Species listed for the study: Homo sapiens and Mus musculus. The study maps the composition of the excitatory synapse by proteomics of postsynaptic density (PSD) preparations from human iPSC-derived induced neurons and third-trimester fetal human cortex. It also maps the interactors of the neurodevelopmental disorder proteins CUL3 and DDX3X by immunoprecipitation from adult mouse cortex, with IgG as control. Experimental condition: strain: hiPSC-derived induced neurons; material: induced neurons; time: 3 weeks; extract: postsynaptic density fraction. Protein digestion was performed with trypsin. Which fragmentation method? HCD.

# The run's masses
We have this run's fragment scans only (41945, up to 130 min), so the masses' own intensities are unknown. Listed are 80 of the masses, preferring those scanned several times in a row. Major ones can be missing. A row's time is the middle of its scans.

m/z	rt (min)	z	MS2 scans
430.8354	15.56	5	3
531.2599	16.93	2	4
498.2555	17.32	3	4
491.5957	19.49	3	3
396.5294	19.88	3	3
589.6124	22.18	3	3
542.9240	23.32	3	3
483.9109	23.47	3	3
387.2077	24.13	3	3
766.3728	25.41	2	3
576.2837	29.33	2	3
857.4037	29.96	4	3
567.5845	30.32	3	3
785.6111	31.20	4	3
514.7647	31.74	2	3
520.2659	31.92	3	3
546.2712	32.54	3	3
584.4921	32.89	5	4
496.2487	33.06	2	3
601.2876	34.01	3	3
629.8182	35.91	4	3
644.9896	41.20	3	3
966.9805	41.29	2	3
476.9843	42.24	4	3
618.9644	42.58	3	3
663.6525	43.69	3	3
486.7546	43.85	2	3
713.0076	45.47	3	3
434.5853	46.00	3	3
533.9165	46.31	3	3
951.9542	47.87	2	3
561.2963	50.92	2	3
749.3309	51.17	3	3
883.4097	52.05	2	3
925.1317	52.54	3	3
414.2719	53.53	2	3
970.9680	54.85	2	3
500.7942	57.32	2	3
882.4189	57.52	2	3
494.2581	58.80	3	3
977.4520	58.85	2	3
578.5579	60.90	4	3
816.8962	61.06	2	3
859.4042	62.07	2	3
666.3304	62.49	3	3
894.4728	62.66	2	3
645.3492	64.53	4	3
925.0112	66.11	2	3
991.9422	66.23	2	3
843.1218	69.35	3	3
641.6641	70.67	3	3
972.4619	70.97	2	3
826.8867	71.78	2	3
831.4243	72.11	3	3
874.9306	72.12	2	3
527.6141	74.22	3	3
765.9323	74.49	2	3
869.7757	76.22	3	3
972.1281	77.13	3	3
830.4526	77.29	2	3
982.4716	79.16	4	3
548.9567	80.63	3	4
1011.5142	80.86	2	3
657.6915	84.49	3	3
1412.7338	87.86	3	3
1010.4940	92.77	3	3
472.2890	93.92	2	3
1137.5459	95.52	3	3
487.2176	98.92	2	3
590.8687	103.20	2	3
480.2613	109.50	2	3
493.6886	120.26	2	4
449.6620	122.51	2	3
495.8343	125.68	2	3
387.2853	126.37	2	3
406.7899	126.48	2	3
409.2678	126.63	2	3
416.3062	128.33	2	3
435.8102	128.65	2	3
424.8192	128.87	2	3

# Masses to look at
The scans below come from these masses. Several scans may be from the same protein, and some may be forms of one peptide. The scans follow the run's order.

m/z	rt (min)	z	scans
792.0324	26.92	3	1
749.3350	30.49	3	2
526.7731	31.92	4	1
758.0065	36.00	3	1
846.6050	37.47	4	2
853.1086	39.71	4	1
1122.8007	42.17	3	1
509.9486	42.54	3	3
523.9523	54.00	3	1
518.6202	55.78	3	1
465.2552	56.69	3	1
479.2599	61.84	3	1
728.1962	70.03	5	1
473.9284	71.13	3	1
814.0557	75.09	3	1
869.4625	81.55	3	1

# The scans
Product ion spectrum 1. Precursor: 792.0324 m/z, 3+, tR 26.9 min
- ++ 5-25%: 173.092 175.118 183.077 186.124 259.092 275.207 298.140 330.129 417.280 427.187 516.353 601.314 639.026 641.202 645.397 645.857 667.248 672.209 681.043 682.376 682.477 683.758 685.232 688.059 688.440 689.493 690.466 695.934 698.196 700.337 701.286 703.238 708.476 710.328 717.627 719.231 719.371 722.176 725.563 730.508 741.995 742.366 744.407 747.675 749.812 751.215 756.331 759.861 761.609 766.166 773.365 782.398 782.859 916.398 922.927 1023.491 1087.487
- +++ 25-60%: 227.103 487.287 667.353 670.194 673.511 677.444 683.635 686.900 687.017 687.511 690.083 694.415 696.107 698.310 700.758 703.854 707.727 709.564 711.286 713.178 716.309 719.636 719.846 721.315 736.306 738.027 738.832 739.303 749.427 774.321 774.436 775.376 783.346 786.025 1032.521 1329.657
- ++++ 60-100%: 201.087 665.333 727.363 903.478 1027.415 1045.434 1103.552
Annotated peaks: 173.09 (a2); 183.08 (b2-H2O); 201.09 (b2); 275.21 (y2); 298.14 (internal PEA); 330.13 (internal AEE); 417.28 (y4); 516.35 (y5); 645.40 (y6); 665.33 (y12++); 736.31 (b13++); 774.44 (y7); 786.03 (precursor-H2O+++); 903.48 (y8); 916.40 (b8); 922.93 (y16++); 1027.42 (b9-H2O); 1032.52 (y9); 1045.43 (b9); 1087.49 (y19++); 1103.55 (y10); 1329.66 (y12)
Rank 1: EAAEEKEEEPEAEEEEVAAKK
Match probability: 0.99

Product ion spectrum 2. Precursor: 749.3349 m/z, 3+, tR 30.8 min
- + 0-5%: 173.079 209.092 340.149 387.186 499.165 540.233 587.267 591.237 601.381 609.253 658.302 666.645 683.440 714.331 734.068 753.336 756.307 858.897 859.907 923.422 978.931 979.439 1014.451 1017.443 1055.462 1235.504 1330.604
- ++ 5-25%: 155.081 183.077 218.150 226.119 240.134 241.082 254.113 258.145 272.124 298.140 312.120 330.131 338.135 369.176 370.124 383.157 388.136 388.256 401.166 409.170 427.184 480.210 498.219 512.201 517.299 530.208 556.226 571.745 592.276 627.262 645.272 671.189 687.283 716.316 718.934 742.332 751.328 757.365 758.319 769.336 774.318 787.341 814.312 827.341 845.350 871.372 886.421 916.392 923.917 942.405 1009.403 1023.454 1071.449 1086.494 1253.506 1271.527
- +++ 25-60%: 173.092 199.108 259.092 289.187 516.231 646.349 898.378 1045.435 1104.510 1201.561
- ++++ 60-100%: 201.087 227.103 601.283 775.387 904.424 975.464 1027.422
Relative to scan 1, this peptide measures about 128.09 Da lighter. Shared peaks include scan 1's b2, b8 and b9. Shifted by that mass: that scan's y4 to 289.19 (y3 here), y5 to 388.26 (y4 here), y6 to 517.30 (y5 here), y7 to 646.35 (y6 here), y8 to 775.39 (y7 here).
Annotated peaks: 173.09 (a2); 183.08 (b2-H2O); 199.11 (internal EP-CO); 201.09 (b2); 209.09 (internal EP-H2O); 218.15 (y2); 227.10 (internal EP); 240.13 (internal EK-H2O); 241.08 (internal EE-H2O); 254.11 (b3-H2O); 258.15 (internal EK); 259.09 (internal EE); 272.12 (b3); 289.19 (y3); 298.14 (internal PEA); 312.12 (internal AEE-H2O); 330.13 (internal AEE); 369.18 (internal EEK-H2O); 370.12 (internal EEE-H2O); 383.16 (b4-H2O); 387.19 (internal EEK); 388.14 (internal EEE); 388.26 (y4); 401.17 (b4); 427.18 (internal EPEA); 512.20 (b5-H2O); 516.23 (internal EEKE); 517.30 (y5); 530.21 (b5); 556.23 (internal PEAEE); 571.75 (b10++); 592.28 (y11-H2O++); 601.28 (y11++); 627.26 (b11-H2O++); 646.35 (y6); 658.30 (b6); 757.37 (y7-H2O); 769.34 (b7-H2O); 775.39 (y7); 787.34 (b7); 858.90 (y15++); 886.42 (y8-H2O); 898.38 (b8-H2O); 904.42 (y8); 916.39 (b8); 923.42 (y16++); 923.92 (y16++ isotope); 975.46 (y9); 978.93 (y17-H2O++); 979.44 (y17-H2O++ isotope); 1014.45 (y18-H2O++); 1017.44 (a9); 1023.45 (y18++); 1027.42 (b9-H2O); 1045.44 (b9); 1086.49 (y10-H2O); 1104.51 (y10); 1201.56 (y11); 1253.51 (b11-H2O); 1271.53 (b11); 1330.60 (y12)
Rank 1: EAAEEKEEEPEAEEEEVAAK
Match probability: 0.99

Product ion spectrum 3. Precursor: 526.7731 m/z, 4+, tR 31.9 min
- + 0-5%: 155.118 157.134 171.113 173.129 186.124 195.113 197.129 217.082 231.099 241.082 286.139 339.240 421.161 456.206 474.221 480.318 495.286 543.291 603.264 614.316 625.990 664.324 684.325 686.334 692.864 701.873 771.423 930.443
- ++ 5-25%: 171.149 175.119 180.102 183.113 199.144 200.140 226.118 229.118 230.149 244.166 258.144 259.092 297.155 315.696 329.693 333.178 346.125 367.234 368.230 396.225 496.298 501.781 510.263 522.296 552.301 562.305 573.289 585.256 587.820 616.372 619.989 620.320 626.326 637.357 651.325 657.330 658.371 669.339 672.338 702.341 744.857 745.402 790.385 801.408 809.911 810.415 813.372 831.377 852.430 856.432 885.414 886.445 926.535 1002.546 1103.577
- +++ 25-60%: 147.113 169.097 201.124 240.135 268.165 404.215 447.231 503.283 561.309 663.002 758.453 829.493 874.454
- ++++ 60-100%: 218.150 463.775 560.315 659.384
Annotated peaks: 147.11 (y1); 200.14 (y2-H2O); 201.12 (a2); 218.15 (y2); 229.12 (b2); 286.14 (internal VAD); 333.18 (y3); 346.13 (internal SEE); 404.22 (y4); 474.22 (internal EEKS); 501.78 (y9++); 503.28 (y5); 543.29 (y10-H2O++); 552.30 (y10++); 573.29 (b5); 587.82 (y11++); 616.37 (y6); 625.99 (y17+++); 626.33 (y17+++ isotope); 637.36 (y12++); 684.33 (b6-H2O); 692.86 (y13-H2O++); 701.87 (y13++); 702.34 (b6); 744.86 (b13++); 745.40 (y7); 801.41 (b14++); 809.91 (y15++); 810.42 (y15++ isotope); 813.37 (b7-H2O); 831.38 (b7); 856.43 (y8-H2O); 874.45 (y8); 886.45 (b16++); 930.44 (b8); 1002.55 (y9)
Rank 1: VEEKSEEVATKEELVADAK
Match probability: 0.99

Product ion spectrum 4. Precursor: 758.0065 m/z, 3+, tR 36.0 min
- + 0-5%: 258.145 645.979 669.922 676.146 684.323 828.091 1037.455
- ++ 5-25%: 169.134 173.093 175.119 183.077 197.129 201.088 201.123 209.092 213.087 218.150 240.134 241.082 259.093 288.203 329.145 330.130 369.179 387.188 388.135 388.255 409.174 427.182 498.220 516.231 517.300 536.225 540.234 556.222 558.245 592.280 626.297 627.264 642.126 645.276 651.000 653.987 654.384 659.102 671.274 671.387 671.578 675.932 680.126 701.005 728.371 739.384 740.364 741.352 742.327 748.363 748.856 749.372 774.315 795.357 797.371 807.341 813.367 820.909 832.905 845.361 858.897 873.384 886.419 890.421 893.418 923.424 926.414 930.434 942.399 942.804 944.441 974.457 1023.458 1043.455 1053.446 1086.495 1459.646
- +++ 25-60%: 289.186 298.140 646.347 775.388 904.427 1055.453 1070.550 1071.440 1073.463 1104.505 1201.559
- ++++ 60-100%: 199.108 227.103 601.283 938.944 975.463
Relative to scan 2, the neutral mass is about 26.01 Da heavier. Shared peaks include that scan's y8, y9, y10, y11, y11++, y15++, y16++ and y18++. Shifted by that mass: scan 2's b2 to 227.10, b3 to 298.14, b4 to 427.18, b5 to 556.22, b6 to 684.32.
Annotated peaks: 173.09 (internal AE-CO); 183.08 (internal AE-H2O); 199.11 (a2); 201.09 (internal AE); 201.12 (y2-NH3); 209.09 (b2-H2O); 218.15 (y2); 227.10 (b2); 240.13 (internal EK-H2O); 241.08 (internal EE-H2O); 258.15 (internal EK); 259.09 (internal EE); 289.19 (y3); 298.14 (b3); 330.13 (internal AEE); 369.18 (internal EEK-H2O); 387.19 (internal EEK); 388.14 (internal EEE); 388.26 (y4); 409.17 (b4-H2O); 427.18 (b4); 516.23 (internal EEKE); 517.30 (y5); 536.23 (b9++); 556.22 (b5); 592.28 (y11-H2O++); 601.28 (y11++); 646.35 (y6); 684.32 (b6); 775.39 (y7); 795.36 (b7-H2O); 813.37 (b7); 858.90 (y15++); 886.42 (y8-H2O); 904.43 (y8); 923.42 (y16++); 942.40 (b8); 975.46 (y9); 1023.46 (y18++); 1043.46 (a9); 1053.45 (b9-H2O); 1071.44 (b9); 1086.50 (y10-H2O); 1104.51 (y10); 1201.56 (y11); 1459.65 (y13)
Rank 1: (+26)-EAAEEKEEEPEAEEEEVAAK
Match probability: 0.85
Next best: none of these - 0.15

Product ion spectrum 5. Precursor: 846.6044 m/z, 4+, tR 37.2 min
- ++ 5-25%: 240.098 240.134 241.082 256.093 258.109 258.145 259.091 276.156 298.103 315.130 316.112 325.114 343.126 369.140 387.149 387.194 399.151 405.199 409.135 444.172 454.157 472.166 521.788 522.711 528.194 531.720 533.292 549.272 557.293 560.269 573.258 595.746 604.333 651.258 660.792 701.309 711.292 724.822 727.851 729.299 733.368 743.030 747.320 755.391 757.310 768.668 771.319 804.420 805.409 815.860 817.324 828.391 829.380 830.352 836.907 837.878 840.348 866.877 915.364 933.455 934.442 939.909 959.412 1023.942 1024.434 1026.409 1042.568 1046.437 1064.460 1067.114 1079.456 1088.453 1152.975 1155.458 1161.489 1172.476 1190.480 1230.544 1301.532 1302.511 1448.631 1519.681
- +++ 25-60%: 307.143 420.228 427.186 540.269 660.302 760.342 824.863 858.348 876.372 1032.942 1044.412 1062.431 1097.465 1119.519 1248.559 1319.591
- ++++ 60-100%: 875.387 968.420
Annotated peaks: 240.10 (internal EQ-H2O); 241.08 (internal EE-H2O); 256.09 (b3-H2O); 258.11 (internal EQ); 258.15 (y2-H2O); 259.09 (internal EE); 276.16 (y2); 298.10 (internal EEG-H2O); 315.13 (internal GEQ); 316.11 (internal EEG); 343.13 (b4-H2O); 369.14 (internal EQE-H2O); 387.15 (internal EQE); 387.19 (y3-H2O); 405.20 (y3); 444.17 (internal EGEQ); 472.17 (b5-H2O); 522.71 (b10-H2O++); 531.72 (b10++); 533.29 (y4); 560.27 (y10++); 595.75 (b11++); 604.33 (y5); 651.26 (b12-H2O++); 660.30 (y12++); 724.82 (y13++); 729.30 (b7-H2O); 733.37 (y6); 747.32 (b7); 760.34 (y14++); 804.42 (y7); 815.86 (y15-H2O++); 824.86 (y15++); 858.35 (b8-H2O); 866.88 (y16-NH3++); 875.39 (y16++); 876.37 (b8); 915.36 (b9-H2O); 933.46 (y8); 939.91 (y17++); 959.41 (y18-H2O++); 968.42 (y18++); 1023.94 (y19-H2O++); 1024.43 (y19-NH3++); 1032.94 (y19++); 1044.41 (b10-H2O); 1062.43 (b10); 1088.45 (y20-H2O++); 1097.47 (y20++); 1119.52 (y10); 1152.98 (y21-NH3++); 1161.49 (y21++); 1172.48 (b11-H2O); 1190.48 (b11); 1230.54 (y11-H2O); 1248.56 (y11); 1301.53 (b12-H2O); 1302.51 (b12-NH3); 1319.59 (y12); 1448.63 (y13); 1519.68 (y14)
Rank 1: EGSSEKEEGEQEEGETEAEAEGEEAEAKEEK
Match probability: 0.99

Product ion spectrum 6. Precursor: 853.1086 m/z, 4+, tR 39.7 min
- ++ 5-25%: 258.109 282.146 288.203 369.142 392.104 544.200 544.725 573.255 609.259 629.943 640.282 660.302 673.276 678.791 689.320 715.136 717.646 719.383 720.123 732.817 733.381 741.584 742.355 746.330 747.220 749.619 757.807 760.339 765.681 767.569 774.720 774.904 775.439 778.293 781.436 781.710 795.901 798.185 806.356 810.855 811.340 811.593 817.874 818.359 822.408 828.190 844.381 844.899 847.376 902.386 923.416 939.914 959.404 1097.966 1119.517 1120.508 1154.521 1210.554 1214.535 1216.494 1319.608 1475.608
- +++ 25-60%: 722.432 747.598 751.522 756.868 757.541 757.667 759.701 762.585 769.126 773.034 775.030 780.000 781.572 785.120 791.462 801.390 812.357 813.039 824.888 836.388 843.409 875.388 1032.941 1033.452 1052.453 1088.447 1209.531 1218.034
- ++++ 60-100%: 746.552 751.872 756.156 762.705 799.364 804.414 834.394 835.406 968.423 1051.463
Annotated peaks: none
Rank 1: unknown

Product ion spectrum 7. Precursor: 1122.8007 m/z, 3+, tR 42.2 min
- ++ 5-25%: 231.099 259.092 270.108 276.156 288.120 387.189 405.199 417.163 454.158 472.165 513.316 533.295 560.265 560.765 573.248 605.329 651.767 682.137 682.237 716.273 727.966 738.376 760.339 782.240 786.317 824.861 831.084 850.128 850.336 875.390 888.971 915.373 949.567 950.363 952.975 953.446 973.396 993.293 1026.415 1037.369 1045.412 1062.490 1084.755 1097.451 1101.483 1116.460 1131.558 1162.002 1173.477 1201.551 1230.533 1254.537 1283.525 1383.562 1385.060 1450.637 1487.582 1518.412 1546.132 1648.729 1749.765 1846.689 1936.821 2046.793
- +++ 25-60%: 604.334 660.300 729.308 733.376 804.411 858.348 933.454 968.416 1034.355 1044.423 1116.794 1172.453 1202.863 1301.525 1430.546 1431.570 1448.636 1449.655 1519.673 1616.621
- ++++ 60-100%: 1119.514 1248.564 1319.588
Annotated peaks: none
Rank 1: no confident match

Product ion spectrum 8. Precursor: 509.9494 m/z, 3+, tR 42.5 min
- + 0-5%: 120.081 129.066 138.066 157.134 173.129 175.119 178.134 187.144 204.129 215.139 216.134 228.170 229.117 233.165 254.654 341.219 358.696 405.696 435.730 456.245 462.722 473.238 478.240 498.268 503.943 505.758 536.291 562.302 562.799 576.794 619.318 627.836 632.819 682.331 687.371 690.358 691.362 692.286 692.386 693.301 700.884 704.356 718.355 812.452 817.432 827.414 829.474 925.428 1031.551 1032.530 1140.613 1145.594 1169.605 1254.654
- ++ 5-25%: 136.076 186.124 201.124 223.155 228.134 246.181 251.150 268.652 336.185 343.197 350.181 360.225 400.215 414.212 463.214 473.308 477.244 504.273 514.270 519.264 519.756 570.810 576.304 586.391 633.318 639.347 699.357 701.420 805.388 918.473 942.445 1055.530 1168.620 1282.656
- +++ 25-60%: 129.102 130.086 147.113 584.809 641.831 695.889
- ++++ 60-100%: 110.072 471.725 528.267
Annotated peaks: 110.07 (immonium H); 129.10 (y1-H2O); 130.09 (y1-NH3); 136.08 (immonium Y); 147.11 (y1); 201.12 (internal DL-CO); 204.13 (b3++); 223.16 (a2); 228.13 (internal LN); 228.17 (y2-H2O); 229.12 (internal DL); 246.18 (y2); 251.15 (b2); 268.65 (b4++); 341.22 (internal LLN); 343.20 (y3-NH3); 350.18 (b5++); 360.23 (y3); 405.70 (b6-NH3++); 414.21 (b6++); 456.25 (internal DLLN); 462.72 (b7-H2O++); 463.21 (b7-NH3++); 471.73 (b7++); 473.31 (y4); 503.94 (precursor-H2O+++); 504.27 (precursor-NH3+++); 519.26 (b4-NH3); 519.76 (b8-NH3++); 528.27 (b8++); 536.29 (b4); 562.30 (internal LREY); 584.81 (b9++); 586.39 (y5); 632.82 (b10-H2O++); 633.32 (b10-NH3++); 639.35 (y10++); 641.83 (b10++); 682.33 (b5-NH3); 687.37 (y11-NH3++); 691.36 (b11++); 695.89 (y11++); 699.36 (b5); 701.42 (y6); 812.45 (y7-NH3); 827.41 (b6); 829.47 (y7); 942.45 (b7); 1055.53 (b8); 1140.61 (a9); 1168.62 (b9); 1254.65 (a10); 1282.66 (b10)
Rank 1: HLREYQDLLNVK
Match probability: 0.99

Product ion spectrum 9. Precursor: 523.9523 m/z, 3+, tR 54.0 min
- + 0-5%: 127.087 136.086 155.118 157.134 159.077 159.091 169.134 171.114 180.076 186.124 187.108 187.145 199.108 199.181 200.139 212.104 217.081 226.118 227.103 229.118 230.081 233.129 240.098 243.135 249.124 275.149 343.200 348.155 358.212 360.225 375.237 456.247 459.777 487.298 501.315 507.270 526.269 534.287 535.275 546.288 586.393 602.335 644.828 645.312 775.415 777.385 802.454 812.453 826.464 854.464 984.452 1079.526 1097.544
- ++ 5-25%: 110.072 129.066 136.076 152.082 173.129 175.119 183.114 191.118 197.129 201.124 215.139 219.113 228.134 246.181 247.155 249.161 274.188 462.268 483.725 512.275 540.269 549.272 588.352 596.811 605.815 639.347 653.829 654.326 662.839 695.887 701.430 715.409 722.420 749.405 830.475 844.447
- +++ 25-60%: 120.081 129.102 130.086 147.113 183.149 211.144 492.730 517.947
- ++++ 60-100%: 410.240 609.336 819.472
Relative to scan 8, the neutral mass is about 42.01 Da heavier. The peaks in common include that scan's y1, y2, y3, y5, y10++ and y11++. Shifted by that mass, divided by the ion's charge: that scan's b7 to 984.45, b7++ to 492.73, b8 to 1097.54, b8++ to 549.27, b9++ to 605.82.
Annotated peaks: 110.07 (immonium H); 129.10 (y1-H2O); 130.09 (y1-NH3); 136.08 (immonium Y); 147.11 (y1); 152.08 (a1); 180.08 (b1); 246.18 (y2); 275.15 (b2-H2O); 343.20 (y3-NH3); 360.23 (y3); 456.25 (internal DLLN); 483.73 (b7-H2O++); 492.73 (b7++); 517.95 (precursor-H2O+++); 540.27 (b8-H2O++); 549.27 (b8++); 586.39 (y5); 596.81 (b9-H2O++); 605.82 (b9++); 639.35 (y10++); 653.83 (b10-H2O++); 654.33 (b10-NH3++); 662.84 (b10++); 695.89 (y11++); 812.45 (y7-NH3); 984.45 (b7); 1079.53 (b8-H2O); 1097.54 (b8)
Rank 1: (ac)-HLREYQDLLNVK
Match probability: 0.75
Next best: none of these - 0.25

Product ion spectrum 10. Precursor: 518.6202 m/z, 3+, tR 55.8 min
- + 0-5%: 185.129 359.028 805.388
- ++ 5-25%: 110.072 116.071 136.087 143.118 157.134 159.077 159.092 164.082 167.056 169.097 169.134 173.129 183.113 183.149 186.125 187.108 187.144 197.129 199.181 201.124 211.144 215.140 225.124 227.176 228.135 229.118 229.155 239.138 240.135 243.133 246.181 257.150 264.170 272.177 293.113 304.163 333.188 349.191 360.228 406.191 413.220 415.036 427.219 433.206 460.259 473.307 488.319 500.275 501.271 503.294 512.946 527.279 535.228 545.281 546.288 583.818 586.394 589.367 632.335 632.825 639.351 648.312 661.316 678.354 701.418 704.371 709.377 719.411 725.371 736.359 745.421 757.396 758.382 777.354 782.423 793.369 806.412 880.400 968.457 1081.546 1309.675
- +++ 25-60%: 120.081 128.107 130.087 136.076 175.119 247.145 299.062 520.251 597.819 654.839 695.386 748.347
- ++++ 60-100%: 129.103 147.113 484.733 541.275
Compared with scan 8, the neutral mass is about 26.01 Da heavier. The peaks in common include scan 8's y1, y2, y3, y4, y5, y6 and y10++. Shifted by that mass, divided by the ion's charge: scan 8's b5 to 725.37, b6++ to 427.22, b7 to 968.46, b7++ to 484.73, b8 to 1081.55.
Annotated peaks: 110.07 (immonium H); 129.10 (y1-H2O); 130.09 (y1-NH3); 136.08 (immonium Y); 136.09 (a1); 147.11 (y1); 164.08 (b1); 229.16 (y2-NH3); 246.18 (y2); 360.23 (y3); 427.22 (b6++); 473.31 (y4); 484.73 (b7++); 512.95 (precursor-NH3+++); 541.28 (b8++); 545.28 (b4-NH3); 586.39 (y5); 597.82 (b9++); 639.35 (y10++); 654.84 (b10++); 701.42 (y6); 704.37 (b11++); 725.37 (b5); 968.46 (b7); 1081.55 (b8)
Rank 1: (+26)-HLREYQDLLNVK
Match probability: 0.80
Next best: none of these - 0.20

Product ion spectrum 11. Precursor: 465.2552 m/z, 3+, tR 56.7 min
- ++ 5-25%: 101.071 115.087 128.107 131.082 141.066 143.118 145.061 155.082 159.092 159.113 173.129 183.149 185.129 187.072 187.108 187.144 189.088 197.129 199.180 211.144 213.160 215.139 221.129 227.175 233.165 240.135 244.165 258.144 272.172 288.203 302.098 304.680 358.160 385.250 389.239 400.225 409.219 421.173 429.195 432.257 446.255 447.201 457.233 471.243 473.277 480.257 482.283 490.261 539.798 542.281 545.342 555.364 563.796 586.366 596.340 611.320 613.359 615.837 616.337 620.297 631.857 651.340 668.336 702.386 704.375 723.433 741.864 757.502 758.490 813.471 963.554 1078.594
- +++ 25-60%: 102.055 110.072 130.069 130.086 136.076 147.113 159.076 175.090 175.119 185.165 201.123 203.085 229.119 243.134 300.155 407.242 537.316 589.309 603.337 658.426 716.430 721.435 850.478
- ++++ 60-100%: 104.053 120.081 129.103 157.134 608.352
Annotated peaks: 102.06 (immonium E); 104.05 (immonium M); 129.10 (y1-H2O); 130.09 (y1-NH3); 136.08 (immonium Y); 147.11 (y1); 175.09 (a2); 203.09 (b2); 300.16 (internal ALD); 304.68 (y5++); 358.16 (internal DIE); 471.24 (internal LDIE); 473.28 (y8-H2O++); 482.28 (y8++); 537.32 (y4); 539.80 (y9++); 596.34 (y10++); 608.35 (y5); 631.86 (y11++); 721.44 (y6); 850.48 (y7); 963.55 (y8); 1078.59 (y9)
Rank 1: MALDIEIAAYRK
Match probability: 0.99

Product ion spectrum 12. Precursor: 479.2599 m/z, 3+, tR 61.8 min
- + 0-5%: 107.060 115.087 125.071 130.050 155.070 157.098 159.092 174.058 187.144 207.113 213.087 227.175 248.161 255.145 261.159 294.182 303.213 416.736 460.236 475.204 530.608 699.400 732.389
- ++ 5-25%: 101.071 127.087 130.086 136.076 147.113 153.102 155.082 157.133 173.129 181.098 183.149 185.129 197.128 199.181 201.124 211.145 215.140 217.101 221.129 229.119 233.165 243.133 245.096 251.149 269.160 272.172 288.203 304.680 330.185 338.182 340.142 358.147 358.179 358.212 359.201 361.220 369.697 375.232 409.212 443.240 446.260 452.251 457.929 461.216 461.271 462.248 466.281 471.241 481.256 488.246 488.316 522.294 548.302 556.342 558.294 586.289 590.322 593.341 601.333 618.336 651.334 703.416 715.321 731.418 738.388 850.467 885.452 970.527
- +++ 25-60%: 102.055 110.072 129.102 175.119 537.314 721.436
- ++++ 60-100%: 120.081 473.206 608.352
Compared with scan 11, the neutral mass is about 42.01 Da heavier. Recurring here: that scan's y1, y4, y5, y5++, y6 and y7. Moved by the same mass: scan 11's b2 to 245.10.
Annotated peaks: 102.06 (immonium E); 129.10 (y1-H2O); 130.09 (y1-NH3); 136.08 (immonium Y); 147.11 (y1); 174.06 (b1); 181.10 (b2-CH4SO); 217.10 (a2); 245.10 (b2); 269.16 (y4++); 294.18 (b3-CH4SO); 303.21 (y2); 304.68 (y5++); 330.19 (a3); 358.18 (b3); 361.22 (y6++); 416.74 (y7-H2O++); 457.93 (precursor-CH4SO+++); 462.25 (internal AAYR); 466.28 (y3); 473.21 (b4); 522.29 (b5-CH4SO); 537.31 (y4); 558.29 (a5); 586.29 (b5); 608.35 (y5); 651.33 (b6-CH4SO); 721.44 (y6); 850.47 (y7)
Rank 1: (+26)-M(ox)ALDIEIAAYRK
Match probability: 0.90

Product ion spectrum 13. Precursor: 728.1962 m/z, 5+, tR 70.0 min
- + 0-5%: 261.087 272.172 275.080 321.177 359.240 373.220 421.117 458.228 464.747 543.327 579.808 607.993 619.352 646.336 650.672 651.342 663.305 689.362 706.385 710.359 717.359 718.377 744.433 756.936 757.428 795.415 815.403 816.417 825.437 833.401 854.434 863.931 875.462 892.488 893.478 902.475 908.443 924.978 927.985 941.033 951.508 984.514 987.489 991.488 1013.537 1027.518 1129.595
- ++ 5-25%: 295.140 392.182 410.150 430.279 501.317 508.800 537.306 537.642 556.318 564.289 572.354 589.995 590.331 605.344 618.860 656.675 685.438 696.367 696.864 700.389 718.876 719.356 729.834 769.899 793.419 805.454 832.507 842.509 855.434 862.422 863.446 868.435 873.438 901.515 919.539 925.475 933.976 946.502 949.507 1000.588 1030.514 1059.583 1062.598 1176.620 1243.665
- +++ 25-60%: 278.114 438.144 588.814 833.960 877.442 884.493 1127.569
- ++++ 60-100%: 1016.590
Annotated peaks: 321.18 (y3); 373.22 (y7++); 537.31 (y14+++); 537.64 (y14+++ isotope); 556.32 (y15+++); 590.00 (y16+++); 590.33 (y16+++ isotope); 618.86 (y11++); 656.68 (b18+++); 696.37 (b12++); 696.86 (b12++ isotope); 700.39 (y12++); 756.94 (y13++); 769.90 (b13++); 805.45 (y14++); 833.96 (y15++); 842.51 (y8); 868.44 (b16-H2O++); 877.44 (b16++); 884.49 (y16++); 924.98 (b17-H2O++); 925.48 (b17-NH3++); 933.98 (b17++); 941.03 (y17++); 984.51 (b18++)
Rank 1: KLLEGEETRFSTFAGSITGPLYTHRPPITISSK selected as M+3
Match probability: 0.90

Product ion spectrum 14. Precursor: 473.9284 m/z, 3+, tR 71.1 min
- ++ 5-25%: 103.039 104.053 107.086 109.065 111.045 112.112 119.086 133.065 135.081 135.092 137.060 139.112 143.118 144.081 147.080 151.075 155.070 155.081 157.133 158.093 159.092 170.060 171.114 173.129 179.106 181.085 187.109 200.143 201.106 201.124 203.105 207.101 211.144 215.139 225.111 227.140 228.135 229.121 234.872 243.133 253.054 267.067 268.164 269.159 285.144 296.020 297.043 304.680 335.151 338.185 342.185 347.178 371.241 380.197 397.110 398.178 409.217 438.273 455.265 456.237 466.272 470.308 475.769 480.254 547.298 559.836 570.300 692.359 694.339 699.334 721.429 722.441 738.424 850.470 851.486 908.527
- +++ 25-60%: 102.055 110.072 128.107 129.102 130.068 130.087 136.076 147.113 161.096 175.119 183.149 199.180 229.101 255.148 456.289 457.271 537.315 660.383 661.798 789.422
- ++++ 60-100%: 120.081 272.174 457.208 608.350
Compared with scan 12, the neutral mass is about 15.99 Da lighter. Shared peaks include that scan's y1, y3, y4, y4++, y5, y5++, y6 and y7. Moved by the same mass: scan 12's b2 to 229.10, b3 to 342.19, b4 to 457.21, b5 to 570.30.
Annotated peaks: 102.06 (immonium E); 104.05 (immonium M); 129.10 (y1-H2O); 130.07 (a1); 130.09 (y1-NH3); 136.08 (immonium Y); 147.11 (y1); 201.11 (a2); 229.10 (b2); 269.16 (y4++); 304.68 (y5++); 342.19 (b3); 457.21 (b4); 466.27 (y3); 537.32 (y4); 570.30 (b5); 608.35 (y5); 699.33 (b6); 721.43 (y6); 850.47 (y7)
Rank 1: (+26)-MALDIEIAAYRK
Match probability: 0.85
Next best: none of these - 0.15

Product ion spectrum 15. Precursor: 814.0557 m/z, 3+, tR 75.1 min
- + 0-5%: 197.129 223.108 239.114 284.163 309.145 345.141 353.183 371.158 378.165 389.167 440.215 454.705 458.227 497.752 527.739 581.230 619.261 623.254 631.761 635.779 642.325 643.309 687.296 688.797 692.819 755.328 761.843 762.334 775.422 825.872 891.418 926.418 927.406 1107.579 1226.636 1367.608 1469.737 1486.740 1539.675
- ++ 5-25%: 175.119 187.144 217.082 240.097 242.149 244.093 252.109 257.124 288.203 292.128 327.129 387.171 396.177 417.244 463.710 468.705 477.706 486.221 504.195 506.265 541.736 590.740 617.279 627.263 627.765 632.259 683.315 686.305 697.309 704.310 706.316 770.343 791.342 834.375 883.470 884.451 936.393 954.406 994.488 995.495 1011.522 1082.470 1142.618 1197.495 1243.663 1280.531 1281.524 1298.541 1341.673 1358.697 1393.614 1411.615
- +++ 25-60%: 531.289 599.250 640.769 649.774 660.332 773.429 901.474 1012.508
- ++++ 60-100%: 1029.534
Annotated peaks: 175.12 (y1); 217.08 (internal DT); 242.15 (internal IQ); 244.09 (internal QD); 252.11 (b2); 257.12 (internal QQ); 288.20 (y2); 292.13 (internal YQ); 309.15 (b5++); 327.13 (internal QDT-H2O); 345.14 (internal QDT); 371.16 (b3-H2O); 387.17 (b7-H2O++); 389.17 (b3); 396.18 (b7++); 417.24 (y3); 458.23 (internal QDTI); 468.71 (b8-H2O++); 477.71 (b8++); 486.22 (internal LENE); 504.20 (b4); 506.27 (y8-H2O++); 531.29 (y4); 541.74 (b9++); 590.74 (b10-NH3++); 599.25 (b10++); 617.28 (b5); 640.77 (b11-H2O++); 642.33 (y5-H2O); 643.31 (y5-NH3); 649.77 (b11++); 660.33 (y5); 686.31 (b6-H2O); 697.31 (b12-H2O++); 704.31 (b6); 706.32 (b12++); 770.34 (b13++); 791.34 (b7); 834.38 (b14++); 883.47 (y7-H2O); 884.45 (y7-NH3); 901.47 (y7); 926.42 (a8); 936.39 (b8-H2O); 954.41 (b8); 1011.52 (y8-H2O); 1012.51 (y8-NH3); 1029.53 (y8); 1082.47 (b9); 1142.62 (y9); 1197.50 (b10); 1226.64 (y10-NH3); 1243.66 (y10); 1280.53 (b11-H2O); 1281.52 (b11-NH3); 1298.54 (b11); 1341.67 (y11-NH3); 1358.70 (y11); 1393.61 (b12-H2O); 1411.62 (b12); 1486.74 (y12); 1539.68 (b13)
Rank 1: HNHDLSSYQDTIQQLENELR
Match probability: 0.99

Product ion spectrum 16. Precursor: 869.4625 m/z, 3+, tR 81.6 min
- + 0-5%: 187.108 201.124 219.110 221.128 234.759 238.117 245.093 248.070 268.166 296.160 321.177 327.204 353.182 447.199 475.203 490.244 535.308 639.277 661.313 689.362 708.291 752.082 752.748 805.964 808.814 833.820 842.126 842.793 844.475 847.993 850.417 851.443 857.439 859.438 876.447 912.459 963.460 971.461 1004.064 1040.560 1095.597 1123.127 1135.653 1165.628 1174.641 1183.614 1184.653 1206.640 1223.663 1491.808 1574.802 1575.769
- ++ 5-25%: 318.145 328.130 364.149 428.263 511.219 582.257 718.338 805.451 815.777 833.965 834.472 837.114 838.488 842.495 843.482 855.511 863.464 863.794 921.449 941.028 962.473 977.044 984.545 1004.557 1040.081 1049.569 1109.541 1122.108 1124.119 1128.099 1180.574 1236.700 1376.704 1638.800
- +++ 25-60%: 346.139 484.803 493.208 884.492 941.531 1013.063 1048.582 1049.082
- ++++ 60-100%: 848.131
Annotated peaks: 245.09 (b2-H2O); 268.17 (internal GPL); 321.18 (y3); 346.14 (b3-H2O); 364.15 (b3); 493.21 (b4-H2O); 511.22 (b4); 535.31 (y5); 582.26 (b5); 639.28 (b6); 708.29 (b7-H2O); 805.45 (y14++); 833.97 (y15++); 834.47 (y15++ isotope); 842.50 (y8); 863.46 (precursor-H2O+++); 863.79 (precursor-NH3+++); 884.49 (y16++); 941.03 (y17++); 971.46 (b18-NH3++); 984.55 (y18++); 1004.06 (y19-H2O++); 1004.56 (y19-NH3++); 1013.06 (y19++); 1048.58 (y20++); 1049.08 (y20++ isotope); 1122.11 (y21++); 1135.65 (y10); 1236.70 (y11)
Rank 1: (fo)-FSTFAGSITGPLYTHRPPITISSK
Match probability: 0.85
Next best: FS(fo)TFAGSITGPLYTHRPPITISSK - 0.05

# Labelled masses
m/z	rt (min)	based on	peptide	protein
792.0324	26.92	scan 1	EAAEEKEEEPEAEEEEVAAKK	NEFM
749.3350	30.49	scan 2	EAAEEKEEEPEAEEEEVAAK	NEFM
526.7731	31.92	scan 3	VEEKSEEVATKEELVADAK	NEFM
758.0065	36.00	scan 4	(+26)-EAAEEKEEEPEAEEEEVAAK	NEFM
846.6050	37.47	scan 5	EGSSEKEEGEQEEGETEAEAEGEEAEAKEEK	NEFM
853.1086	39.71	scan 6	unlabelled	-
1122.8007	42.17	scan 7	unlabelled	-
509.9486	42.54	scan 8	HLREYQDLLNVK	NEFM (or a close relative)
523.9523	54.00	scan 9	(ac)-HLREYQDLLNVK (uncertain)	NEFM (or a close relative), if the peptide is right
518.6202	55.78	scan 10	(+26)-HLREYQDLLNVK (uncertain)	NEFM (or a close relative), if the peptide is right
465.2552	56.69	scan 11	MALDIEIAAYRK	NEFM (or a close relative)
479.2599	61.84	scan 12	(+26)-M(ox)ALDIEIAAYRK	NEFM (or a close relative)
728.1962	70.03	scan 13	KLLEGEETRFSTFAGSITGPLYTHRPPITISSK selected as M+3	NEFM
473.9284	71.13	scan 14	(+26)-MALDIEIAAYRK	NEFM (or a close relative)
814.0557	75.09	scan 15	HNHDLSSYQDTIQQLENELR	NEFM
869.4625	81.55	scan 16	(fo)-FSTFAGSITGPLYTHRPPITISSK (site uncertain)	NEFM

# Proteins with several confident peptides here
- Scans 1, 2, 3, 4, 5, 8, 11, 12, 13, 14, 15 and 16: 9 peptides of Neurofilament medium polypeptide (NEFM, P07197). These scans cover residues 352-371, 380-435, 490-510, 556-586 and 588-606 of its 916 residues. 2 of the peptides could also come from a close relative. Scans 9 and 10 may belong here too.